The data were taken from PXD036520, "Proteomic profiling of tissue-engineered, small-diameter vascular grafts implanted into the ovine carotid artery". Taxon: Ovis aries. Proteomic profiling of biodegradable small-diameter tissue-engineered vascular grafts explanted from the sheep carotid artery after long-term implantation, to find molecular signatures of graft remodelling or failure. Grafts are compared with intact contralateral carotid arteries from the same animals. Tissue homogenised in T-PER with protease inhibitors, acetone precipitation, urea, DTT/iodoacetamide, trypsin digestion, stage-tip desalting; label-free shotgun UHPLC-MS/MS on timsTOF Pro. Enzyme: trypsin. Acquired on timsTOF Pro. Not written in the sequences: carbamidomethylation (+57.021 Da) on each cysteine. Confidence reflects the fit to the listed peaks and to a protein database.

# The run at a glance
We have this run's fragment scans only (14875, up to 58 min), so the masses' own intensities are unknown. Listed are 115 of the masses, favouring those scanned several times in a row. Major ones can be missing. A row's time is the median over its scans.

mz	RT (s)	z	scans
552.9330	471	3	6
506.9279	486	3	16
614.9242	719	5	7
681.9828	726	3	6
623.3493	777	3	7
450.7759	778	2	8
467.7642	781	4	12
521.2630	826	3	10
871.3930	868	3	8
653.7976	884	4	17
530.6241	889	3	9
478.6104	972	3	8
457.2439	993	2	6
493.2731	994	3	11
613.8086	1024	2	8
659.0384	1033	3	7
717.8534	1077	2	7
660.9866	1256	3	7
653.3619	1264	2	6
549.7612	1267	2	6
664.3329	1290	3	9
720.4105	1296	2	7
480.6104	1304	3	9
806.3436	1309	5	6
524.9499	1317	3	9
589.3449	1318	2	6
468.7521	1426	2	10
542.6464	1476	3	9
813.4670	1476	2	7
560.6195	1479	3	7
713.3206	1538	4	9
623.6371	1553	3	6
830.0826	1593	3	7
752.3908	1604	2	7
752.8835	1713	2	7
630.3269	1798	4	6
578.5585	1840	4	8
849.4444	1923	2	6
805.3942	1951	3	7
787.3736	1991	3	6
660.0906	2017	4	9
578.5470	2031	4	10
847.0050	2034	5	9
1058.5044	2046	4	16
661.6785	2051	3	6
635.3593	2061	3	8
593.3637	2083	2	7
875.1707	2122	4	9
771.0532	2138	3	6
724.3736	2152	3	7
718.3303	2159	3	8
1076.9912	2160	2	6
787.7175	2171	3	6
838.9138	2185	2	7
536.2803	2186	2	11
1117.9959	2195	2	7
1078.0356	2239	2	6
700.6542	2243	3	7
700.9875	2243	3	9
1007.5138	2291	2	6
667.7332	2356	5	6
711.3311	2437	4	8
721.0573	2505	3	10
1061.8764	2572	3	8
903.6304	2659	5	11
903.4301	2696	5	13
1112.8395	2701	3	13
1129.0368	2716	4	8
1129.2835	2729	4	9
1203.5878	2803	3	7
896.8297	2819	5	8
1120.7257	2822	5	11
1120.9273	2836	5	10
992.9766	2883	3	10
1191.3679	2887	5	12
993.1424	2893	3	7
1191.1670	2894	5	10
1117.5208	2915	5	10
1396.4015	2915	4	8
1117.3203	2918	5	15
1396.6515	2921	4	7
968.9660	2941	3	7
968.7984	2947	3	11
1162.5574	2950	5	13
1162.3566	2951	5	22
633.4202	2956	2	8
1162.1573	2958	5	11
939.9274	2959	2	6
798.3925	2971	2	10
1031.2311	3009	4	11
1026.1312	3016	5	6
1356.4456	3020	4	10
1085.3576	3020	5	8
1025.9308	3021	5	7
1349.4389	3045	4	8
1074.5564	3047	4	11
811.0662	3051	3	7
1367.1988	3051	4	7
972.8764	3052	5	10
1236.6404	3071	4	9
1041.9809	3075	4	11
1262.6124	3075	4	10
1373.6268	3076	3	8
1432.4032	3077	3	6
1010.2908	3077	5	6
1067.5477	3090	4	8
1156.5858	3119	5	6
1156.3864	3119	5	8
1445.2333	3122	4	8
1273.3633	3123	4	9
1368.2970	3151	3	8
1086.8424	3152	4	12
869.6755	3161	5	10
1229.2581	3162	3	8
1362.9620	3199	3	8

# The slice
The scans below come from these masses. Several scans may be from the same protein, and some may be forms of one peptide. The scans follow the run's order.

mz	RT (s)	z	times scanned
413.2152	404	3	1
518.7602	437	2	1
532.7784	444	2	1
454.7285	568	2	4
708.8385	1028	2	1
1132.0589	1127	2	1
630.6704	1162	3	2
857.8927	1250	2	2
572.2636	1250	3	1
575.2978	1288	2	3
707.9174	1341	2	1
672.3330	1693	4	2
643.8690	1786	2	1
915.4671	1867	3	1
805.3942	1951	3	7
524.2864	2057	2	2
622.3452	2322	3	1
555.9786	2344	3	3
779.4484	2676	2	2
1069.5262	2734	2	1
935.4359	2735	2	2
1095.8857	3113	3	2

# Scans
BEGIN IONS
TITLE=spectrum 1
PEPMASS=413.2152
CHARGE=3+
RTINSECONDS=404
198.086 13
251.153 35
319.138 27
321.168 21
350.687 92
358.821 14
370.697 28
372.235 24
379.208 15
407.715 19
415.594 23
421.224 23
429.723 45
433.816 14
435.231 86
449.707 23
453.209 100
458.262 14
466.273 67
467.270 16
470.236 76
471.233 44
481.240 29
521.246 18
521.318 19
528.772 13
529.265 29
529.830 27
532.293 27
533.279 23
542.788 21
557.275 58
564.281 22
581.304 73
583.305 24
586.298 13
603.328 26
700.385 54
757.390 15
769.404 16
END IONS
ID: GPAGPTGPAGKDGR - good
From: Collagen type I alpha 2 chain (COL1A2, A0AC11C1N4)
Peaks accounted for: 532.29: y5, 603.33: y6, 700.39: y7, 350.69: y7²⁺, 757.39: y8, 379.21: y8²⁺, 429.72: y9²⁺, 481.24: b6, 586.30: y6-NH3, 370.70: y8-NH3²⁺, 533.28: y12-H2O²⁺

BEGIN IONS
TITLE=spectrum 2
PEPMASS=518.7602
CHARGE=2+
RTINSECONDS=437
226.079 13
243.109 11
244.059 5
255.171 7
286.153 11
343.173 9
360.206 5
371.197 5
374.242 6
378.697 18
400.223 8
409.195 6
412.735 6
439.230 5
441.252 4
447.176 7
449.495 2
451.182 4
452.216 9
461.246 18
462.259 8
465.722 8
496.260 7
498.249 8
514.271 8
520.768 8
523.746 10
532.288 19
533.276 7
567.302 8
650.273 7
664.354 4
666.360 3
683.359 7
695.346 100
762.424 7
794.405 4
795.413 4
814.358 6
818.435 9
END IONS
ID: GGQVYATNAR - firm
From: Protein transport protein Sec24D (JEQ12_017181, A0A836AAA4)
Peaks accounted for: 360.21: y3, 461.25: y4, 532.29: y5, 695.35: y6, 794.41: y7, 243.11: b3, 343.17: y3-NH3, 514.27: y5-H2O, 226.08: b3-NH3

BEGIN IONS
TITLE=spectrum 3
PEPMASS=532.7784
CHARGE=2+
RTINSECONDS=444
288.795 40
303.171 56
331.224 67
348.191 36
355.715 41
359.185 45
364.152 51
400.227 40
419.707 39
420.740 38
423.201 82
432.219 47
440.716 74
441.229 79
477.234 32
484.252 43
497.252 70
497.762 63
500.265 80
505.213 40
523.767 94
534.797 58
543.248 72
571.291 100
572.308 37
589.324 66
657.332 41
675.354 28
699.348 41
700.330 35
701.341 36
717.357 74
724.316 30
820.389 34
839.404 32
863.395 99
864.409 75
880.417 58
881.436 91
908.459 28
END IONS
ID: ALYEAGERR - firm
From: Annexin A1 (ANXA1, A0AC11BLS4)
Peaks accounted for: 331.22: y2, 717.36: y6, 359.19: y6²⁺, 880.42: y7, 440.72: y7²⁺, 497.25: y8²⁺, 348.19: b3, 477.23: b4, 500.27: y4-NH3, 571.29: y5-NH3, 699.35: y6-H2O, 700.33: y6-NH3, 863.40: y7-NH3, 523.77: precursor-H2O²⁺, 364.15: int(YEA)

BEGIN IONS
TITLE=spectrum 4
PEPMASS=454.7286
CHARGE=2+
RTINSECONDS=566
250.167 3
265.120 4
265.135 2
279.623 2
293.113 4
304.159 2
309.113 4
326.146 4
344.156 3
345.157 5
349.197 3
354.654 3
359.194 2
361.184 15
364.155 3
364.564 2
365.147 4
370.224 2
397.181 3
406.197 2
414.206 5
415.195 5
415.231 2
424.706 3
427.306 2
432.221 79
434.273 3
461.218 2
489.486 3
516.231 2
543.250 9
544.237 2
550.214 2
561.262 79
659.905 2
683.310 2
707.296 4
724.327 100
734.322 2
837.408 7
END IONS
ID: ALYEAGER - firm
From: Annexin A1 (ANXA1, A0AC11BLS4)
Peaks accounted for: 304.16: y2, 361.18: y3, 432.22: y4, 561.26: y5, 724.33: y6, 837.41: y7, 734.32: b7, 344.16: y3-NH3, 414.21: y4-H2O, 415.20: y4-NH3, 543.25: y5-H2O, 544.24: y5-NH3, 707.30: y6-NH3, 265.12: int(YE-CO), 293.11: int(YE), 406.20: int(LYE)

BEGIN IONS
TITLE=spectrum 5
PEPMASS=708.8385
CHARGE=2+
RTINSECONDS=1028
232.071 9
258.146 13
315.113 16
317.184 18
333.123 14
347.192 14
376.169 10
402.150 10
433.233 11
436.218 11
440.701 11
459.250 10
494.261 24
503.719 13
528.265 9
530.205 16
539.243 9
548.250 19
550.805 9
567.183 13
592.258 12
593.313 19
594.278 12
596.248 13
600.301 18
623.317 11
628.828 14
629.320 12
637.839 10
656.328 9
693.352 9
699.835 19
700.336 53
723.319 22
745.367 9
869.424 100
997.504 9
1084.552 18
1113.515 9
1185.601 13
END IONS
ID: CATSKPMFFAEK - firm
From: Annexin A1 (ANXA1, A0AC11BLS4)
Peaks accounted for: 347.19: y3, 494.26: y4, 869.42: y7, 997.50: y8, 1084.55: y9, 1185.60: y10, 628.83: y11²⁺, 232.07: b2, 333.12: b3, 548.25: b5, 258.15: y2-H2O, 623.32: y5-H2O, 315.11: b3-H2O, 402.15: b4-H2O, 699.84: precursor-H2O²⁺, 317.18: int(TSK), 376.17: int(PMF), 594.28: int(PMFFA), 723.32: int(PMFFAE)

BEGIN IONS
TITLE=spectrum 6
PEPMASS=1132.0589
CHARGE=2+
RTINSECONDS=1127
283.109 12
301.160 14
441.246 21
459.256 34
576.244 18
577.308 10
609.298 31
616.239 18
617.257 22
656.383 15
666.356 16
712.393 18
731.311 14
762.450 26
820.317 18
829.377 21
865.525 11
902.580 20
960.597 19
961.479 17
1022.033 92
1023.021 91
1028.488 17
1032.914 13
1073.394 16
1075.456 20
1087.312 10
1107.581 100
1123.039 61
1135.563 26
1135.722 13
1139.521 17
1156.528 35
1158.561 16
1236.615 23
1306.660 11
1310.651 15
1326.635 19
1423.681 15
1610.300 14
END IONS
ID: GYP[+15.9949]GNAGPVGAAGAP[+15.9949]GPQGPVGPTGK - speculative
From: Collagen type I alpha 2 chain (COL1A2, A0AC11C1N4), if the peptide is right
Peaks accounted for: 459.26: y5, 712.39: y8, 1107.58: y12, 1306.66: y15, 1022.03: y24²⁺, 576.24: b6, 829.38: b9, 1028.49: b12, 1156.53: b14, 1423.68: b17, 441.25: y5-H2O, 616.24: b7-NH3, 1139.52: b14-NH3, 1123.04: precursor-H2O²⁺

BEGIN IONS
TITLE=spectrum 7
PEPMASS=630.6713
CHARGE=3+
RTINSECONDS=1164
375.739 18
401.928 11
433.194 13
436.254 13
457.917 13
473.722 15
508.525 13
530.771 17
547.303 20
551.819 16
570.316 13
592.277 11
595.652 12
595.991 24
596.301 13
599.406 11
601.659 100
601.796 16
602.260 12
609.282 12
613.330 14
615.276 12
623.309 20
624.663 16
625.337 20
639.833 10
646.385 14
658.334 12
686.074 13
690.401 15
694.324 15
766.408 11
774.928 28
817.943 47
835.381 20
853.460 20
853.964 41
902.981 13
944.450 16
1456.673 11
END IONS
ID: SPASLRPKDYEVDATLK - good
From: Collagen type I alpha 2 chain (COL1A2, A0AC11C1N4)
Peaks accounted for: 639.83: y11²⁺, 817.94: y14²⁺, 853.46: y15²⁺, 601.66: y16³⁺, 624.66: precursor-H2O³⁺, 853.96: y15²⁺+i

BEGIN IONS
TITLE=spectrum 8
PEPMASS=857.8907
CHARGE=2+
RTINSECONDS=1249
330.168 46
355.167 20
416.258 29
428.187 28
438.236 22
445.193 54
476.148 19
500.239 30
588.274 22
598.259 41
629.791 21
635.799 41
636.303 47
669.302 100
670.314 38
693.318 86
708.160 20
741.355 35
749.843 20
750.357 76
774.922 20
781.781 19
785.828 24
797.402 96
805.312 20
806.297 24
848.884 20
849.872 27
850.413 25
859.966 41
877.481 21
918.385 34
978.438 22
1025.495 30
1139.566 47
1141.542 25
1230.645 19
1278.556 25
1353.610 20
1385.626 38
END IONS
ID: SEIDMNDIKACYQK - firm
From: Annexin A1 (ANXA1, A0AC11BLS4)
Peaks accounted for: 438.24: y3, 598.26: y4, 669.30: y5, 797.40: y6, 1025.50: y8, 1139.57: y9, 635.80: y10²⁺, 1385.63: y11, 693.32: y11²⁺, 749.84: y12²⁺, 330.17: b3, 445.19: b4, 805.31: b7, 918.39: b8, 741.36: y12-NH3²⁺, 848.88: precursor-H2O²⁺, 476.15: int(DMND), 636.30: y10²⁺+i

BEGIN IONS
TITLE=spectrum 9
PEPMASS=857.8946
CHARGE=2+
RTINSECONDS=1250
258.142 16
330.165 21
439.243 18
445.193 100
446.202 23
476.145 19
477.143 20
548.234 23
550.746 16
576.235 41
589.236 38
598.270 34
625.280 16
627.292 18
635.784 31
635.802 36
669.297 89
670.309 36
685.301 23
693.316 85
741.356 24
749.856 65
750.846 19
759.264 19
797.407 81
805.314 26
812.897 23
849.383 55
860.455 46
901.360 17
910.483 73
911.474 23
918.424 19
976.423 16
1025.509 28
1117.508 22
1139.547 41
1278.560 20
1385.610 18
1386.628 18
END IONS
Same precursor as scan 8 and at about the same time. Recurring here: scan 8's y5, y6, y8, y9, y10²⁺, y11, y11²⁺ and y12²⁺.
ID: SEIDMNDIKACYQK - firm
From: Annexin A1 (ANXA1, A0AC11BLS4)
Peaks accounted for: 598.27: y4, 669.30: y5, 797.41: y6, 910.48: y7, 1025.51: y8, 1139.55: y9, 635.80: y10²⁺, 1385.61: y11, 693.32: y11²⁺, 749.86: y12²⁺, 330.17: b3, 445.19: b4, 576.24: b5, 805.31: b7, 1117.51: b10, 258.14: y2-NH3, 627.29: y10-NH3²⁺, 741.36: y12-NH3²⁺, 901.36: b8-NH3, 550.75: b10-NH3²⁺, 849.38: precursor-NH3²⁺, 476.15: int(DMND)

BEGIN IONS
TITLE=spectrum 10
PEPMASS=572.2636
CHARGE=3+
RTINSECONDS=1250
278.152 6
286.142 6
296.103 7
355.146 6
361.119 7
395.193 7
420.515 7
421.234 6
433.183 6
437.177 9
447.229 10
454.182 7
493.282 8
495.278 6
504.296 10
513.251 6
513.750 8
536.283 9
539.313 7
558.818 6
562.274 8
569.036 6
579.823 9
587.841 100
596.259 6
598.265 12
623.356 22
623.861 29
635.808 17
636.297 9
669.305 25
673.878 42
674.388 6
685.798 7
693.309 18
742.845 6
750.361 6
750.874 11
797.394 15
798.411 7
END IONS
The same neutral mass as scan 8, at another charge and at about the same time. The peaks in common include scan 8's y4, y5, y6, y10²⁺ and y11²⁺.
ID: SEIDMNDIKACYQK - good
From: Annexin A1 (ANXA1, A0AC11BLS4)
Peaks accounted for: 598.27: y4, 669.31: y5, 797.39: y6, 513.25: y8²⁺, 635.81: y10²⁺, 693.31: y11²⁺, 447.23: y7-NH3²⁺, 361.12: int(DMN)

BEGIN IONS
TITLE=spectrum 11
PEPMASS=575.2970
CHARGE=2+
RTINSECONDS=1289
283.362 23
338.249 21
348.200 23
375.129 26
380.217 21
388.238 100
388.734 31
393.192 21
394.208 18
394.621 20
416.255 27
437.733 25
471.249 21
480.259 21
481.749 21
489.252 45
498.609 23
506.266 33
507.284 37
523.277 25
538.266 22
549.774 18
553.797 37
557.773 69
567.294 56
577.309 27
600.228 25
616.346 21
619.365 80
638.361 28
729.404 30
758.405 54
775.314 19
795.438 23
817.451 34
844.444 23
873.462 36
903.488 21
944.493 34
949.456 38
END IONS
ID: GMADRIISMR - firm
From: Glutamic-oxaloacetic transaminase 2 (GOT2, A0AC11BLC2)
Peaks accounted for: 393.19: y3, 506.27: y4, 619.37: y5, 388.24: y6²⁺, 375.13: b4, 844.44: b8, 489.25: y4-NH3, 873.46: y7-NH3, 944.49: y8-NH3, 538.27: y9-NH3²⁺

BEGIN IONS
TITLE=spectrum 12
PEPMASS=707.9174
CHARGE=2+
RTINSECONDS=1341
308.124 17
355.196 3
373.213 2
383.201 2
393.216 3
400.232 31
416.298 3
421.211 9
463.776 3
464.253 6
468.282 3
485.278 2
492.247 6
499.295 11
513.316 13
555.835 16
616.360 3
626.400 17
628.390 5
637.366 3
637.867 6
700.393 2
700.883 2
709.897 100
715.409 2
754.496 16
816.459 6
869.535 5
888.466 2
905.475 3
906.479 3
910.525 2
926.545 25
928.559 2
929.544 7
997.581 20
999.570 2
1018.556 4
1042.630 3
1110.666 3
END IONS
ID: IASTILTSPDLRK - good
From: Glutamic-oxaloacetic transaminase 2 (GOT2, A0AC11BLC2)
Peaks accounted for: 416.30: y3, 628.39: y5, 715.41: y6, 816.46: y7, 929.54: y8, 1042.63: y9, 373.21: b4, 513.32: y4-H2O, 355.20: b4-H2O, 468.28: b5-H2O

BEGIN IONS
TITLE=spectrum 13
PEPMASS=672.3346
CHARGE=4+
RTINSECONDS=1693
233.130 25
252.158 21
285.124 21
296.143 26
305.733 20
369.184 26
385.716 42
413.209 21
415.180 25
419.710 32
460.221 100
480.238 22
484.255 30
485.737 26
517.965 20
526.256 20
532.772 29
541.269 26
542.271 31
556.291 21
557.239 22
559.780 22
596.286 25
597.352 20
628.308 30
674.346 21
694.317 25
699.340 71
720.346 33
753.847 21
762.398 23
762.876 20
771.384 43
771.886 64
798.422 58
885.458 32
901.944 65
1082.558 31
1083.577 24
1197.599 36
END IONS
ID: GSKGGPGSAVSPYPTFNPSSDVEALHK - good
From: Annexin A1 (ANXA1, A0AC11BLS4)
Peaks accounted for: 1082.56: y10, 771.38: y14²⁺, 484.26: b6, 541.27: b7, 628.31: b8, 699.34: b9, 798.42: b10, 885.46: b11, 532.77: y10-H2O²⁺, 762.88: y14-NH3²⁺, 369.18: b5-H2O, 460.22: int(PTFN), 771.89: y14²⁺+i

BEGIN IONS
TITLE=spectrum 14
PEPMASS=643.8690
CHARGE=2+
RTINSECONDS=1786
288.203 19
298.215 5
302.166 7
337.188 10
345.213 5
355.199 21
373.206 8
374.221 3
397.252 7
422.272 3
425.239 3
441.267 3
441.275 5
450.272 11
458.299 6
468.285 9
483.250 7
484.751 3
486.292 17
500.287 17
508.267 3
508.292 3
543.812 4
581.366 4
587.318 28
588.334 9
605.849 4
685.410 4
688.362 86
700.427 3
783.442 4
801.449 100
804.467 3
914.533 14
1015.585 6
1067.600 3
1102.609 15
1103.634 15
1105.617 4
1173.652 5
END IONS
Compared with scan 12, the neutral mass is about 128.10 Da lighter. Recurring here: scan 12's b4. Shifted by that mass: that scan's y3 to 288.20 (y2 here), y5 to 500.29 (y4 here), y6 to 587.32 (y5 here), y7 to 688.36 (y6 here), y8 to 801.45 (y7 here).
ID: IASTILTSPDLR - firm
From: Glutamic-oxaloacetic transaminase 2 (GOT2, A0AC11BLC2)
Peaks accounted for: 288.20: y2, 500.29: y4, 587.32: y5, 688.36: y6, 801.45: y7, 914.53: y8, 1015.59: y9, 508.29: y9²⁺, 1102.61: y10, 1173.65: y11, 373.21: b4, 486.29: b5, 700.43: b7, 483.25: y4-NH3, 783.44: y7-H2O, 355.20: b4-H2O, 468.29: b5-H2O, 581.37: b6-H2O, 345.21: a4, 458.30: a5

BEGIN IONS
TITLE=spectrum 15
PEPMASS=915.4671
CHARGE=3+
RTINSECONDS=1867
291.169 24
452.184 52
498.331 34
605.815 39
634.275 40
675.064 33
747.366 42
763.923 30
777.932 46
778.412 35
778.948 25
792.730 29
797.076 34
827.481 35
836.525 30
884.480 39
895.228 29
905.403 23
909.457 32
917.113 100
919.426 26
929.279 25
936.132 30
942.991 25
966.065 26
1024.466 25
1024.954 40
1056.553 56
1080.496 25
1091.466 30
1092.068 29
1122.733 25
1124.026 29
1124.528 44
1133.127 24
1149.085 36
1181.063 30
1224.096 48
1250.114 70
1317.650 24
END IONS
ID: ALLSLAKGDRSEELAVNDDLADSDAR - good
From: Annexin A1 (ANXA1, A0AC11BLS4)
Peaks accounted for: 634.28: y6, 747.37: y7, 1091.47: y10, 1024.47: y19²⁺, 1124.03: y21²⁺, 1224.10: y23²⁺, 498.33: b5, 777.93: b15²⁺, 884.48: b17²⁺, 1149.09: b22²⁺, 1250.11: b24²⁺, 909.46: precursor-H2O³⁺, 1124.53: y21²⁺+i

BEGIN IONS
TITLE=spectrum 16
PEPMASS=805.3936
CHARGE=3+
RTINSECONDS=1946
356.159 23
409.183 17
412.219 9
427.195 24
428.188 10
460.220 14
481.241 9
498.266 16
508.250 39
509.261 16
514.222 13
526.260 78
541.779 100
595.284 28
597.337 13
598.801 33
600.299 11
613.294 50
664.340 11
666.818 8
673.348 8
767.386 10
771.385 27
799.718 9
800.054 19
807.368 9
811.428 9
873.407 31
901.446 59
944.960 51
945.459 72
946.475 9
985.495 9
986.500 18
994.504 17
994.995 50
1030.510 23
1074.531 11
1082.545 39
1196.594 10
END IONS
Compared with scan 13, this peptide measures about 272.15 Da lighter. Shared peaks include scan 13's y10 and y14²⁺. Moved by the same mass: that scan's b8 to 356.16 (b5 here), b9 to 427.20 (b6 here), b10 to 526.26 (b7 here), b11 to 613.29 (b8 here).
ID: GGPGSAVSPYPTFNPSSDVEALHK - good
From: Annexin A1 (ANXA1, A0AC11BLS4)
Peaks accounted for: 597.34: y5, 811.43: y7, 985.50: y9, 1082.55: y10, 541.78: y10²⁺, 1196.59: y11, 598.80: y11²⁺, 771.39: y14²⁺, 901.45: y16²⁺, 944.96: y17²⁺, 994.50: y18²⁺, 356.16: b5, 427.20: b6, 526.26: b7, 613.29: b8, 873.41: b10, 409.18: b6-H2O, 508.25: b7-H2O, 595.28: b8-H2O, 498.27: a7, 799.72: precursor-NH3³⁺, 412.22: int(PGSAV), 460.22: int(PTFN), 800.05: precursor-NH3³⁺+i, 945.46: y17²⁺+i

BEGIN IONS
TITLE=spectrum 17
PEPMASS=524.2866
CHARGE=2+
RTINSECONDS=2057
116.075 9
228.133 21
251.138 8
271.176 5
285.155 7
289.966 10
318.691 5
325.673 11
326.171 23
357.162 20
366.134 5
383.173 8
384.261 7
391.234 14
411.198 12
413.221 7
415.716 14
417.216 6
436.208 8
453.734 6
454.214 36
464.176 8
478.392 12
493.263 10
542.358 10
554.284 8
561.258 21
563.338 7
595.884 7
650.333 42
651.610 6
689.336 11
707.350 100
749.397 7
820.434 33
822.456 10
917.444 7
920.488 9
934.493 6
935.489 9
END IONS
ID: LNIGPVCFK - firm
From: Collagen type I alpha 2 chain (COL1A2, A0AC11C1N4)
Peaks accounted for: 454.21: y3, 650.33: y5, 325.67: y5²⁺, 707.35: y6, 820.43: y7, 934.49: y8, 228.13: b2, 917.44: y8-NH3, 285.16: int(NIG), 357.16: int(PVC)

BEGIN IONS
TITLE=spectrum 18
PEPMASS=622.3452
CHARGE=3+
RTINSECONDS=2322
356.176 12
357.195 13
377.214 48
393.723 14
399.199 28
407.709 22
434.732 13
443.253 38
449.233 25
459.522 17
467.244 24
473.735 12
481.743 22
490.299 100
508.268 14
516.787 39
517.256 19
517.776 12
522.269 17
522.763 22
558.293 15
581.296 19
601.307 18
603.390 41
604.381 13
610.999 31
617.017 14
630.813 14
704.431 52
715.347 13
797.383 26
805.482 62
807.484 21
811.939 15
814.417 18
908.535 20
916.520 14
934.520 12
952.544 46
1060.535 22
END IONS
ID: [+43.0058]-RKGTDVNVFTTILTTR - tentative; RK[+43.0058]GTDVNVFTTILTTR - speculative
These differ only in where the modification sits.
From: Annexin A1 (ANXA1, A0AC11BLS4), if the peptide is right
Peaks accounted for, assuming the first: 377.21: y3, 490.30: y4, 603.39: y5, 704.43: y6, 805.48: y7, 952.54: y8, 601.31: b5, 814.42: b7, 407.71: b7²⁺, 581.30: b10²⁺, 797.38: b7-NH3, 399.20: b7-NH3²⁺, 522.27: b9-NH3²⁺

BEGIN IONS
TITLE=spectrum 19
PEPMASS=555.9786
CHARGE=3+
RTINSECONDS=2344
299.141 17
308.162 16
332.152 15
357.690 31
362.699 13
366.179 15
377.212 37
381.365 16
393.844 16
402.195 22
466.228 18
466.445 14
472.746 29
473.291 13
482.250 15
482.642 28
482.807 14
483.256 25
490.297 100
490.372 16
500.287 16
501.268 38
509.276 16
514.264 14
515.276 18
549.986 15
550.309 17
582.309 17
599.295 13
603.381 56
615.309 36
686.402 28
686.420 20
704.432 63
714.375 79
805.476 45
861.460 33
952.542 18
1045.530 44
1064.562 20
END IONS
ID: KGTDVNVFTTILTTR - firm
From: Annexin A1 (ANXA1, A0AC11BLS4)
Peaks accounted for: 377.21: y3, 490.30: y4, 603.38: y5, 704.43: y6, 805.48: y7, 952.54: y8, 402.20: b4, 501.27: b5, 615.31: b6, 308.16: b6²⁺, 714.38: b7, 357.69: b7²⁺, 686.42: y6-H2O, 483.26: b5-H2O, 472.75: b9-H2O²⁺, 1045.53: b10-H2O, 550.31: precursor-NH3³⁺

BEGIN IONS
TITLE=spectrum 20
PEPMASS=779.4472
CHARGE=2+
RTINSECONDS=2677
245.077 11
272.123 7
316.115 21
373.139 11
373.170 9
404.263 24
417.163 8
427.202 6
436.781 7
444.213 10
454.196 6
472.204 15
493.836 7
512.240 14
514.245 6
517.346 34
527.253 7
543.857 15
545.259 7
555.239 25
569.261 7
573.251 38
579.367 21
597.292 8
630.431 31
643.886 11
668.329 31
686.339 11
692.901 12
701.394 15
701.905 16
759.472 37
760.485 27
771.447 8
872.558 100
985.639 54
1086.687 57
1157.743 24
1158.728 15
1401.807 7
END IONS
ID: GVDEATIIEILTKR - firm
From: Annexin A1 (ANXA1, A0AC11BLS4)
Peaks accounted for: 404.26: y3, 517.35: y4, 630.43: y5, 759.47: y6, 872.56: y7, 436.78: y7²⁺, 985.64: y8, 1086.69: y9, 543.86: y9²⁺, 1157.74: y10, 579.37: y10²⁺, 643.89: y11²⁺, 1401.81: y12, 701.39: y12²⁺, 272.12: b3, 472.20: b5, 573.25: b6, 686.34: b7, 454.20: b5-H2O, 555.24: b6-H2O, 668.33: b7-H2O, 444.21: a5, 545.26: a6, 245.08: int(DE), 316.12: int(DEA), 417.16: int(DEAT)

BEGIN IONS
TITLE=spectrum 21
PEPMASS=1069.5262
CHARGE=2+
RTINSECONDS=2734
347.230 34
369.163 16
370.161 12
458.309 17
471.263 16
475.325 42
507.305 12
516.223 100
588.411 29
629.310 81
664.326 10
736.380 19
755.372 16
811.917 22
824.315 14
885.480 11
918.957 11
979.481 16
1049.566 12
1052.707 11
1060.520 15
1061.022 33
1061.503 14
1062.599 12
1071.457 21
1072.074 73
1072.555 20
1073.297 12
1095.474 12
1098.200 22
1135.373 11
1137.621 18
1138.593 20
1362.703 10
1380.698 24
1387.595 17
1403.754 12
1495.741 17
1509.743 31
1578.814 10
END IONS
ID: [-17.0265]-QAWFIENEEQEYIKTVK - firm
From: Annexin A1 (ANXA1, A0AC11BLS4)
Peaks accounted for: 347.23: y3, 475.33: y4, 588.41: y5, 1137.62: y9, 1380.70: y11, 1509.74: y12, 755.37: y12²⁺, 811.92: y13²⁺, 516.22: b4, 629.31: b5, 1387.60: b11, 1362.70: y11-H2O, 1060.52: precursor-H2O²⁺, 1061.02: precursor-NH3²⁺

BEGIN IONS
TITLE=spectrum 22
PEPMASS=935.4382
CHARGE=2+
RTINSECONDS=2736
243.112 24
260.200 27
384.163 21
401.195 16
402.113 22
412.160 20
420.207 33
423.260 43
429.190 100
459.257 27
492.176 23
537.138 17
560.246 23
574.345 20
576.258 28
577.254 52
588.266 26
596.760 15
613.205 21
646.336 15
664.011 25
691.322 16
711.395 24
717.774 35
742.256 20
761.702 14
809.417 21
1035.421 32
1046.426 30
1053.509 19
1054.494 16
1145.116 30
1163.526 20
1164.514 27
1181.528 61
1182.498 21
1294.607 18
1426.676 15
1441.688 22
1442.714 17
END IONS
ID: [+43.0058]-QAWFIENEEQEYIK - good
From: Annexin A1 (ANXA1, A0AC11BLS4)
Peaks accounted for: 260.20: y2, 423.26: y3, 809.42: y6, 1181.53: y9, 1294.61: y10, 1441.69: y11, 243.11: b2, 429.19: b3, 576.26: b4, 1163.53: y9-H2O, 1164.51: y9-NH3, 412.16: b3-NH3, 401.20: a3

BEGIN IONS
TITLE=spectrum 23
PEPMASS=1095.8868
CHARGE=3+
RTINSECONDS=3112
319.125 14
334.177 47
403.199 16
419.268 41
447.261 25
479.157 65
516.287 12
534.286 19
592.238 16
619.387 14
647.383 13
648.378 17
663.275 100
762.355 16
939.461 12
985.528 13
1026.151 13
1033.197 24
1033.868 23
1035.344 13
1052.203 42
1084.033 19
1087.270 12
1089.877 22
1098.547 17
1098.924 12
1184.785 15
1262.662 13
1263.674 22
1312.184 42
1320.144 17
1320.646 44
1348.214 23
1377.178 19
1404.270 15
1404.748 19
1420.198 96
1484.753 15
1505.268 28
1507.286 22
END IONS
ID: LYGISLCQAILDETKGDYEKILVALCEGN - good
From: Annexin A1 (ANXA1, A0AC11BLS4)
Peaks accounted for: 319.13: y3, 479.16: y4, 592.24: y5, 663.28: y6, 762.36: y7, 1084.03: y19²⁺, 1320.14: y23²⁺, 1420.20: y25²⁺, 1505.27: y27²⁺, 334.18: b3, 447.26: b4, 534.29: b5, 647.38: b6, 939.46: b17²⁺, 1262.66: b22²⁺, 1312.18: b23²⁺, 1404.27: b25²⁺, 516.29: b5-H2O, 419.27: a4, 619.39: a6, 1089.88: precursor-H2O³⁺, 1320.65: y23²⁺+i

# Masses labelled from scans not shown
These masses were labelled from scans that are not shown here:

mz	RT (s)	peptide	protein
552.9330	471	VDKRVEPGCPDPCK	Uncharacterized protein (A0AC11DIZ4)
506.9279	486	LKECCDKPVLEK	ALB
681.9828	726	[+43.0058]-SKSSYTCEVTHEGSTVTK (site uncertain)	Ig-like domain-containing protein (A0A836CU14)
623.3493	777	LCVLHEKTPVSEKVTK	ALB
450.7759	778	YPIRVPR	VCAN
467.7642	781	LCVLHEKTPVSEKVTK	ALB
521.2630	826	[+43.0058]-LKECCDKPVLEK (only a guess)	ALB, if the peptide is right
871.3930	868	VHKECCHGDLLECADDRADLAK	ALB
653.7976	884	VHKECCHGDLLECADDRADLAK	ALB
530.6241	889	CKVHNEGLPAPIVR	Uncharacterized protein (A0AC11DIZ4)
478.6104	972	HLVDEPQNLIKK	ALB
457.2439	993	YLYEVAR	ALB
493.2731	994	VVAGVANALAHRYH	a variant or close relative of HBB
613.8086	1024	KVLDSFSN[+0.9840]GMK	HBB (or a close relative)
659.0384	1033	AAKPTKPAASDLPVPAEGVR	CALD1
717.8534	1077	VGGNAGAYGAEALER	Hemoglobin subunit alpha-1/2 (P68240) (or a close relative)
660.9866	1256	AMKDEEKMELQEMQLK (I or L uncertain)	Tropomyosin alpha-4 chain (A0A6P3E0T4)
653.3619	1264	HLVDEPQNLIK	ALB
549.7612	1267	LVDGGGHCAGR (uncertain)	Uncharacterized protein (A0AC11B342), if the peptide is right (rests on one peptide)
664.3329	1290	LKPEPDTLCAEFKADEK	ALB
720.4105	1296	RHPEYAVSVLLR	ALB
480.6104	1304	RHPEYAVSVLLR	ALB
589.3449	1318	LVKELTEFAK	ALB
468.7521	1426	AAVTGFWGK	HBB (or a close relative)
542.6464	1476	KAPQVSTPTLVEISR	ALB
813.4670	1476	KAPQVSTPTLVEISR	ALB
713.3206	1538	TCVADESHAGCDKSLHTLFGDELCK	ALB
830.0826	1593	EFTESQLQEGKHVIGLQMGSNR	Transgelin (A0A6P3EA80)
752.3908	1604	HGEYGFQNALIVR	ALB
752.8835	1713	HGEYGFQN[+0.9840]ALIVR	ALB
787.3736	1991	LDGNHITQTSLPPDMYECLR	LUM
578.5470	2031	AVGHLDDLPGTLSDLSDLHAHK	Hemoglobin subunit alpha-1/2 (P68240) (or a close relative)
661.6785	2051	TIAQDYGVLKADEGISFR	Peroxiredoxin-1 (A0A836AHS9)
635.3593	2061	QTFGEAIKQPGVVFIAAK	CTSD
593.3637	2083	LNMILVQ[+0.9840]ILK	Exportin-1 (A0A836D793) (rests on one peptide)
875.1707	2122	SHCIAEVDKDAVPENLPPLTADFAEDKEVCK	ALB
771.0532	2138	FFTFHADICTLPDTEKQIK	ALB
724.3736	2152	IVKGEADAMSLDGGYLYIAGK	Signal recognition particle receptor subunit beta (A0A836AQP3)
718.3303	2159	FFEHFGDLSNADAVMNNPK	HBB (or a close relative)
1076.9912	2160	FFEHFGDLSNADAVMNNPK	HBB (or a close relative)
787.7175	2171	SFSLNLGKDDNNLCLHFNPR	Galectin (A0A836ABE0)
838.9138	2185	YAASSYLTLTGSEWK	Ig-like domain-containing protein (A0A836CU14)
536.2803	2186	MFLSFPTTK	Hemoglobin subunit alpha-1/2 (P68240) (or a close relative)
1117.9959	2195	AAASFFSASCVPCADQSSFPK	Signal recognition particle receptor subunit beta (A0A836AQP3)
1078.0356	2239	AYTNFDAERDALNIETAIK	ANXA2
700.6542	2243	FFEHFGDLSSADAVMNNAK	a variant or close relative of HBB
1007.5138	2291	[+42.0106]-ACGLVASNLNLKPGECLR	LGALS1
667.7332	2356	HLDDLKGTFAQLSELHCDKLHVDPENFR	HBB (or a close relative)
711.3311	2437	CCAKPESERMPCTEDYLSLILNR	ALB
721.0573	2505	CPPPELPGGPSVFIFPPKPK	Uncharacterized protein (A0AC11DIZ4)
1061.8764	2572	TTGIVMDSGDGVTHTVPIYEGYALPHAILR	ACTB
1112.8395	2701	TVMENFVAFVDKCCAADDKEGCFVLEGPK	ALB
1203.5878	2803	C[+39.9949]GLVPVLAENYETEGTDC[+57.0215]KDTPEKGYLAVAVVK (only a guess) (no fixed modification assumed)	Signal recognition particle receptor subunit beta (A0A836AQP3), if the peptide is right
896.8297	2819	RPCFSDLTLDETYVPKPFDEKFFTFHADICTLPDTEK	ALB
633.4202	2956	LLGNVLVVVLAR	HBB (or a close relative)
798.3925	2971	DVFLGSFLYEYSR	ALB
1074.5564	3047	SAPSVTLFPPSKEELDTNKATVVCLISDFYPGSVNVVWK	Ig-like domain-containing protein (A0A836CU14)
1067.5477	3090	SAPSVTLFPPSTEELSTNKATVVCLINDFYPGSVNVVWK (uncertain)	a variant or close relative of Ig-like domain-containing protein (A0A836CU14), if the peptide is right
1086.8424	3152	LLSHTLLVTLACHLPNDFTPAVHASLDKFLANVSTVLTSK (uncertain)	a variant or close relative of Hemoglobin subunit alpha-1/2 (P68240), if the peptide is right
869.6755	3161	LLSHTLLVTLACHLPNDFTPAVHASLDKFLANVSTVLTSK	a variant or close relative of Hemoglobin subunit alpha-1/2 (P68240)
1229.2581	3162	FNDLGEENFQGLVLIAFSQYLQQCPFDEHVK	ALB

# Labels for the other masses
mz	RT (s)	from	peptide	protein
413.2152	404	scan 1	GPAGPTGPAGKDGR	COL1A2
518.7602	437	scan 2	GGQVYATNAR	Protein transport protein Sec24D (A0A836AAA4)
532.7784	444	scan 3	ALYEAGERR	ANXA1
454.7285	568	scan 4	ALYEAGER	ANXA1
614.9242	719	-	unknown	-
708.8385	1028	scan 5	CATSKPMFFAEK	ANXA1
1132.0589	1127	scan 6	GYP[+15.9949]GNAGPVGAAGAP[+15.9949]GPQGPVGPTGK (only a guess)	COL1A2, if the peptide is right
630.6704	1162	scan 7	SPASLRPKDYEVDATLK	COL1A2
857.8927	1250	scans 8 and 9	SEIDMNDIKACYQK	ANXA1
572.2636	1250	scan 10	SEIDMNDIKACYQK	ANXA1
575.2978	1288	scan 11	GMADRIISMR	GOT2
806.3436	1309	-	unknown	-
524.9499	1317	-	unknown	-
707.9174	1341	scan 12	IASTILTSPDLRK	GOT2
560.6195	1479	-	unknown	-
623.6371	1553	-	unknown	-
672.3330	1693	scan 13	GSKGGPGSAVSPYPTFNPSSDVEALHK	ANXA1
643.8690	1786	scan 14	IASTILTSPDLR	GOT2
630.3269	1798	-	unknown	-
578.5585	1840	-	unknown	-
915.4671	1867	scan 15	ALLSLAKGDRSEELAVNDDLADSDAR	ANXA1
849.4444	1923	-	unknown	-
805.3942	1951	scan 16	GGPGSAVSPYPTFNPSSDVEALHK	ANXA1
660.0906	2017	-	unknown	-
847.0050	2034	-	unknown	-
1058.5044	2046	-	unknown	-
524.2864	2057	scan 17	LNIGPVCFK	COL1A2
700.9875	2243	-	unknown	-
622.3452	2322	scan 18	[+43.0058]-RKGTDVNVFTTILTTR (only a guess)	ANXA1, if the peptide is right
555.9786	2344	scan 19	KGTDVNVFTTILTTR	ANXA1
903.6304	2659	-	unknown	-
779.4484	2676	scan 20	GVDEATIIEILTKR	ANXA1
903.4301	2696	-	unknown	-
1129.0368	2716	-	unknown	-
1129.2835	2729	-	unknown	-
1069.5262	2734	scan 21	[-17.0265]-QAWFIENEEQEYIKTVK	ANXA1
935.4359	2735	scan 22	[+43.0058]-QAWFIENEEQEYIK	ANXA1
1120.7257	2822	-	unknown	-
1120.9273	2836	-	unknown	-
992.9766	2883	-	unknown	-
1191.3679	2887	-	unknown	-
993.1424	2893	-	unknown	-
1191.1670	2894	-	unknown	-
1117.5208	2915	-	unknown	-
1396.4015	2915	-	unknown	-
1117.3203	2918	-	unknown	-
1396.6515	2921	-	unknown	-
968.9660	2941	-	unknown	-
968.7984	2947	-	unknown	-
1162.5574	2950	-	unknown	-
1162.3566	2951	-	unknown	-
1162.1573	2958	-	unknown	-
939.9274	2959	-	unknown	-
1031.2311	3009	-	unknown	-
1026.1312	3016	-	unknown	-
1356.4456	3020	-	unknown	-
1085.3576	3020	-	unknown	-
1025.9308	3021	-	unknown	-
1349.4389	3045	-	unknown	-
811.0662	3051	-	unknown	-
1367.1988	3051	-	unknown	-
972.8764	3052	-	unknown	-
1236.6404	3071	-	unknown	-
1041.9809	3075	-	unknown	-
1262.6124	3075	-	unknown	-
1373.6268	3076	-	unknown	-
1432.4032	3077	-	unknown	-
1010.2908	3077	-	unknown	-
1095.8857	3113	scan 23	LYGISLCQAILDETKGDYEKILVALCEGN	ANXA1
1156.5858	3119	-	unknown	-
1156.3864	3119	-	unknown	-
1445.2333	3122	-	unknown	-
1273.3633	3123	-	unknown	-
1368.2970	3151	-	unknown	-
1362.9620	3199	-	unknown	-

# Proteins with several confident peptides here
- Scans 1, 7 and 17: 3 peptides of Collagen type I alpha 2 chain (COL1A2, A0AC11C1N4). These scans cover residues 1052-1065, 1122-1138 and 1356-1364 of its 1364 residues. Scan 6 may belong here too.
- Scans 3, 4, 5, 8, 9, 10, 13, 15, 16, 19, 20, 21, 22 and 23: 12 peptides of Annexin A1 (ANXA1, A0AC11BLS4). These scans cover residues 10-53, 59-72, 179-228, 270-281 and 304-346 of its 346 residues. Scan 18 may belong here too.
- Scans 11, 12 and 14: 3 peptides of Glutamic-oxaloacetic transaminase 2 (GOT2, A0AC11BLC2). These scans cover residues 326-338 and 346-355 of its 430 residues.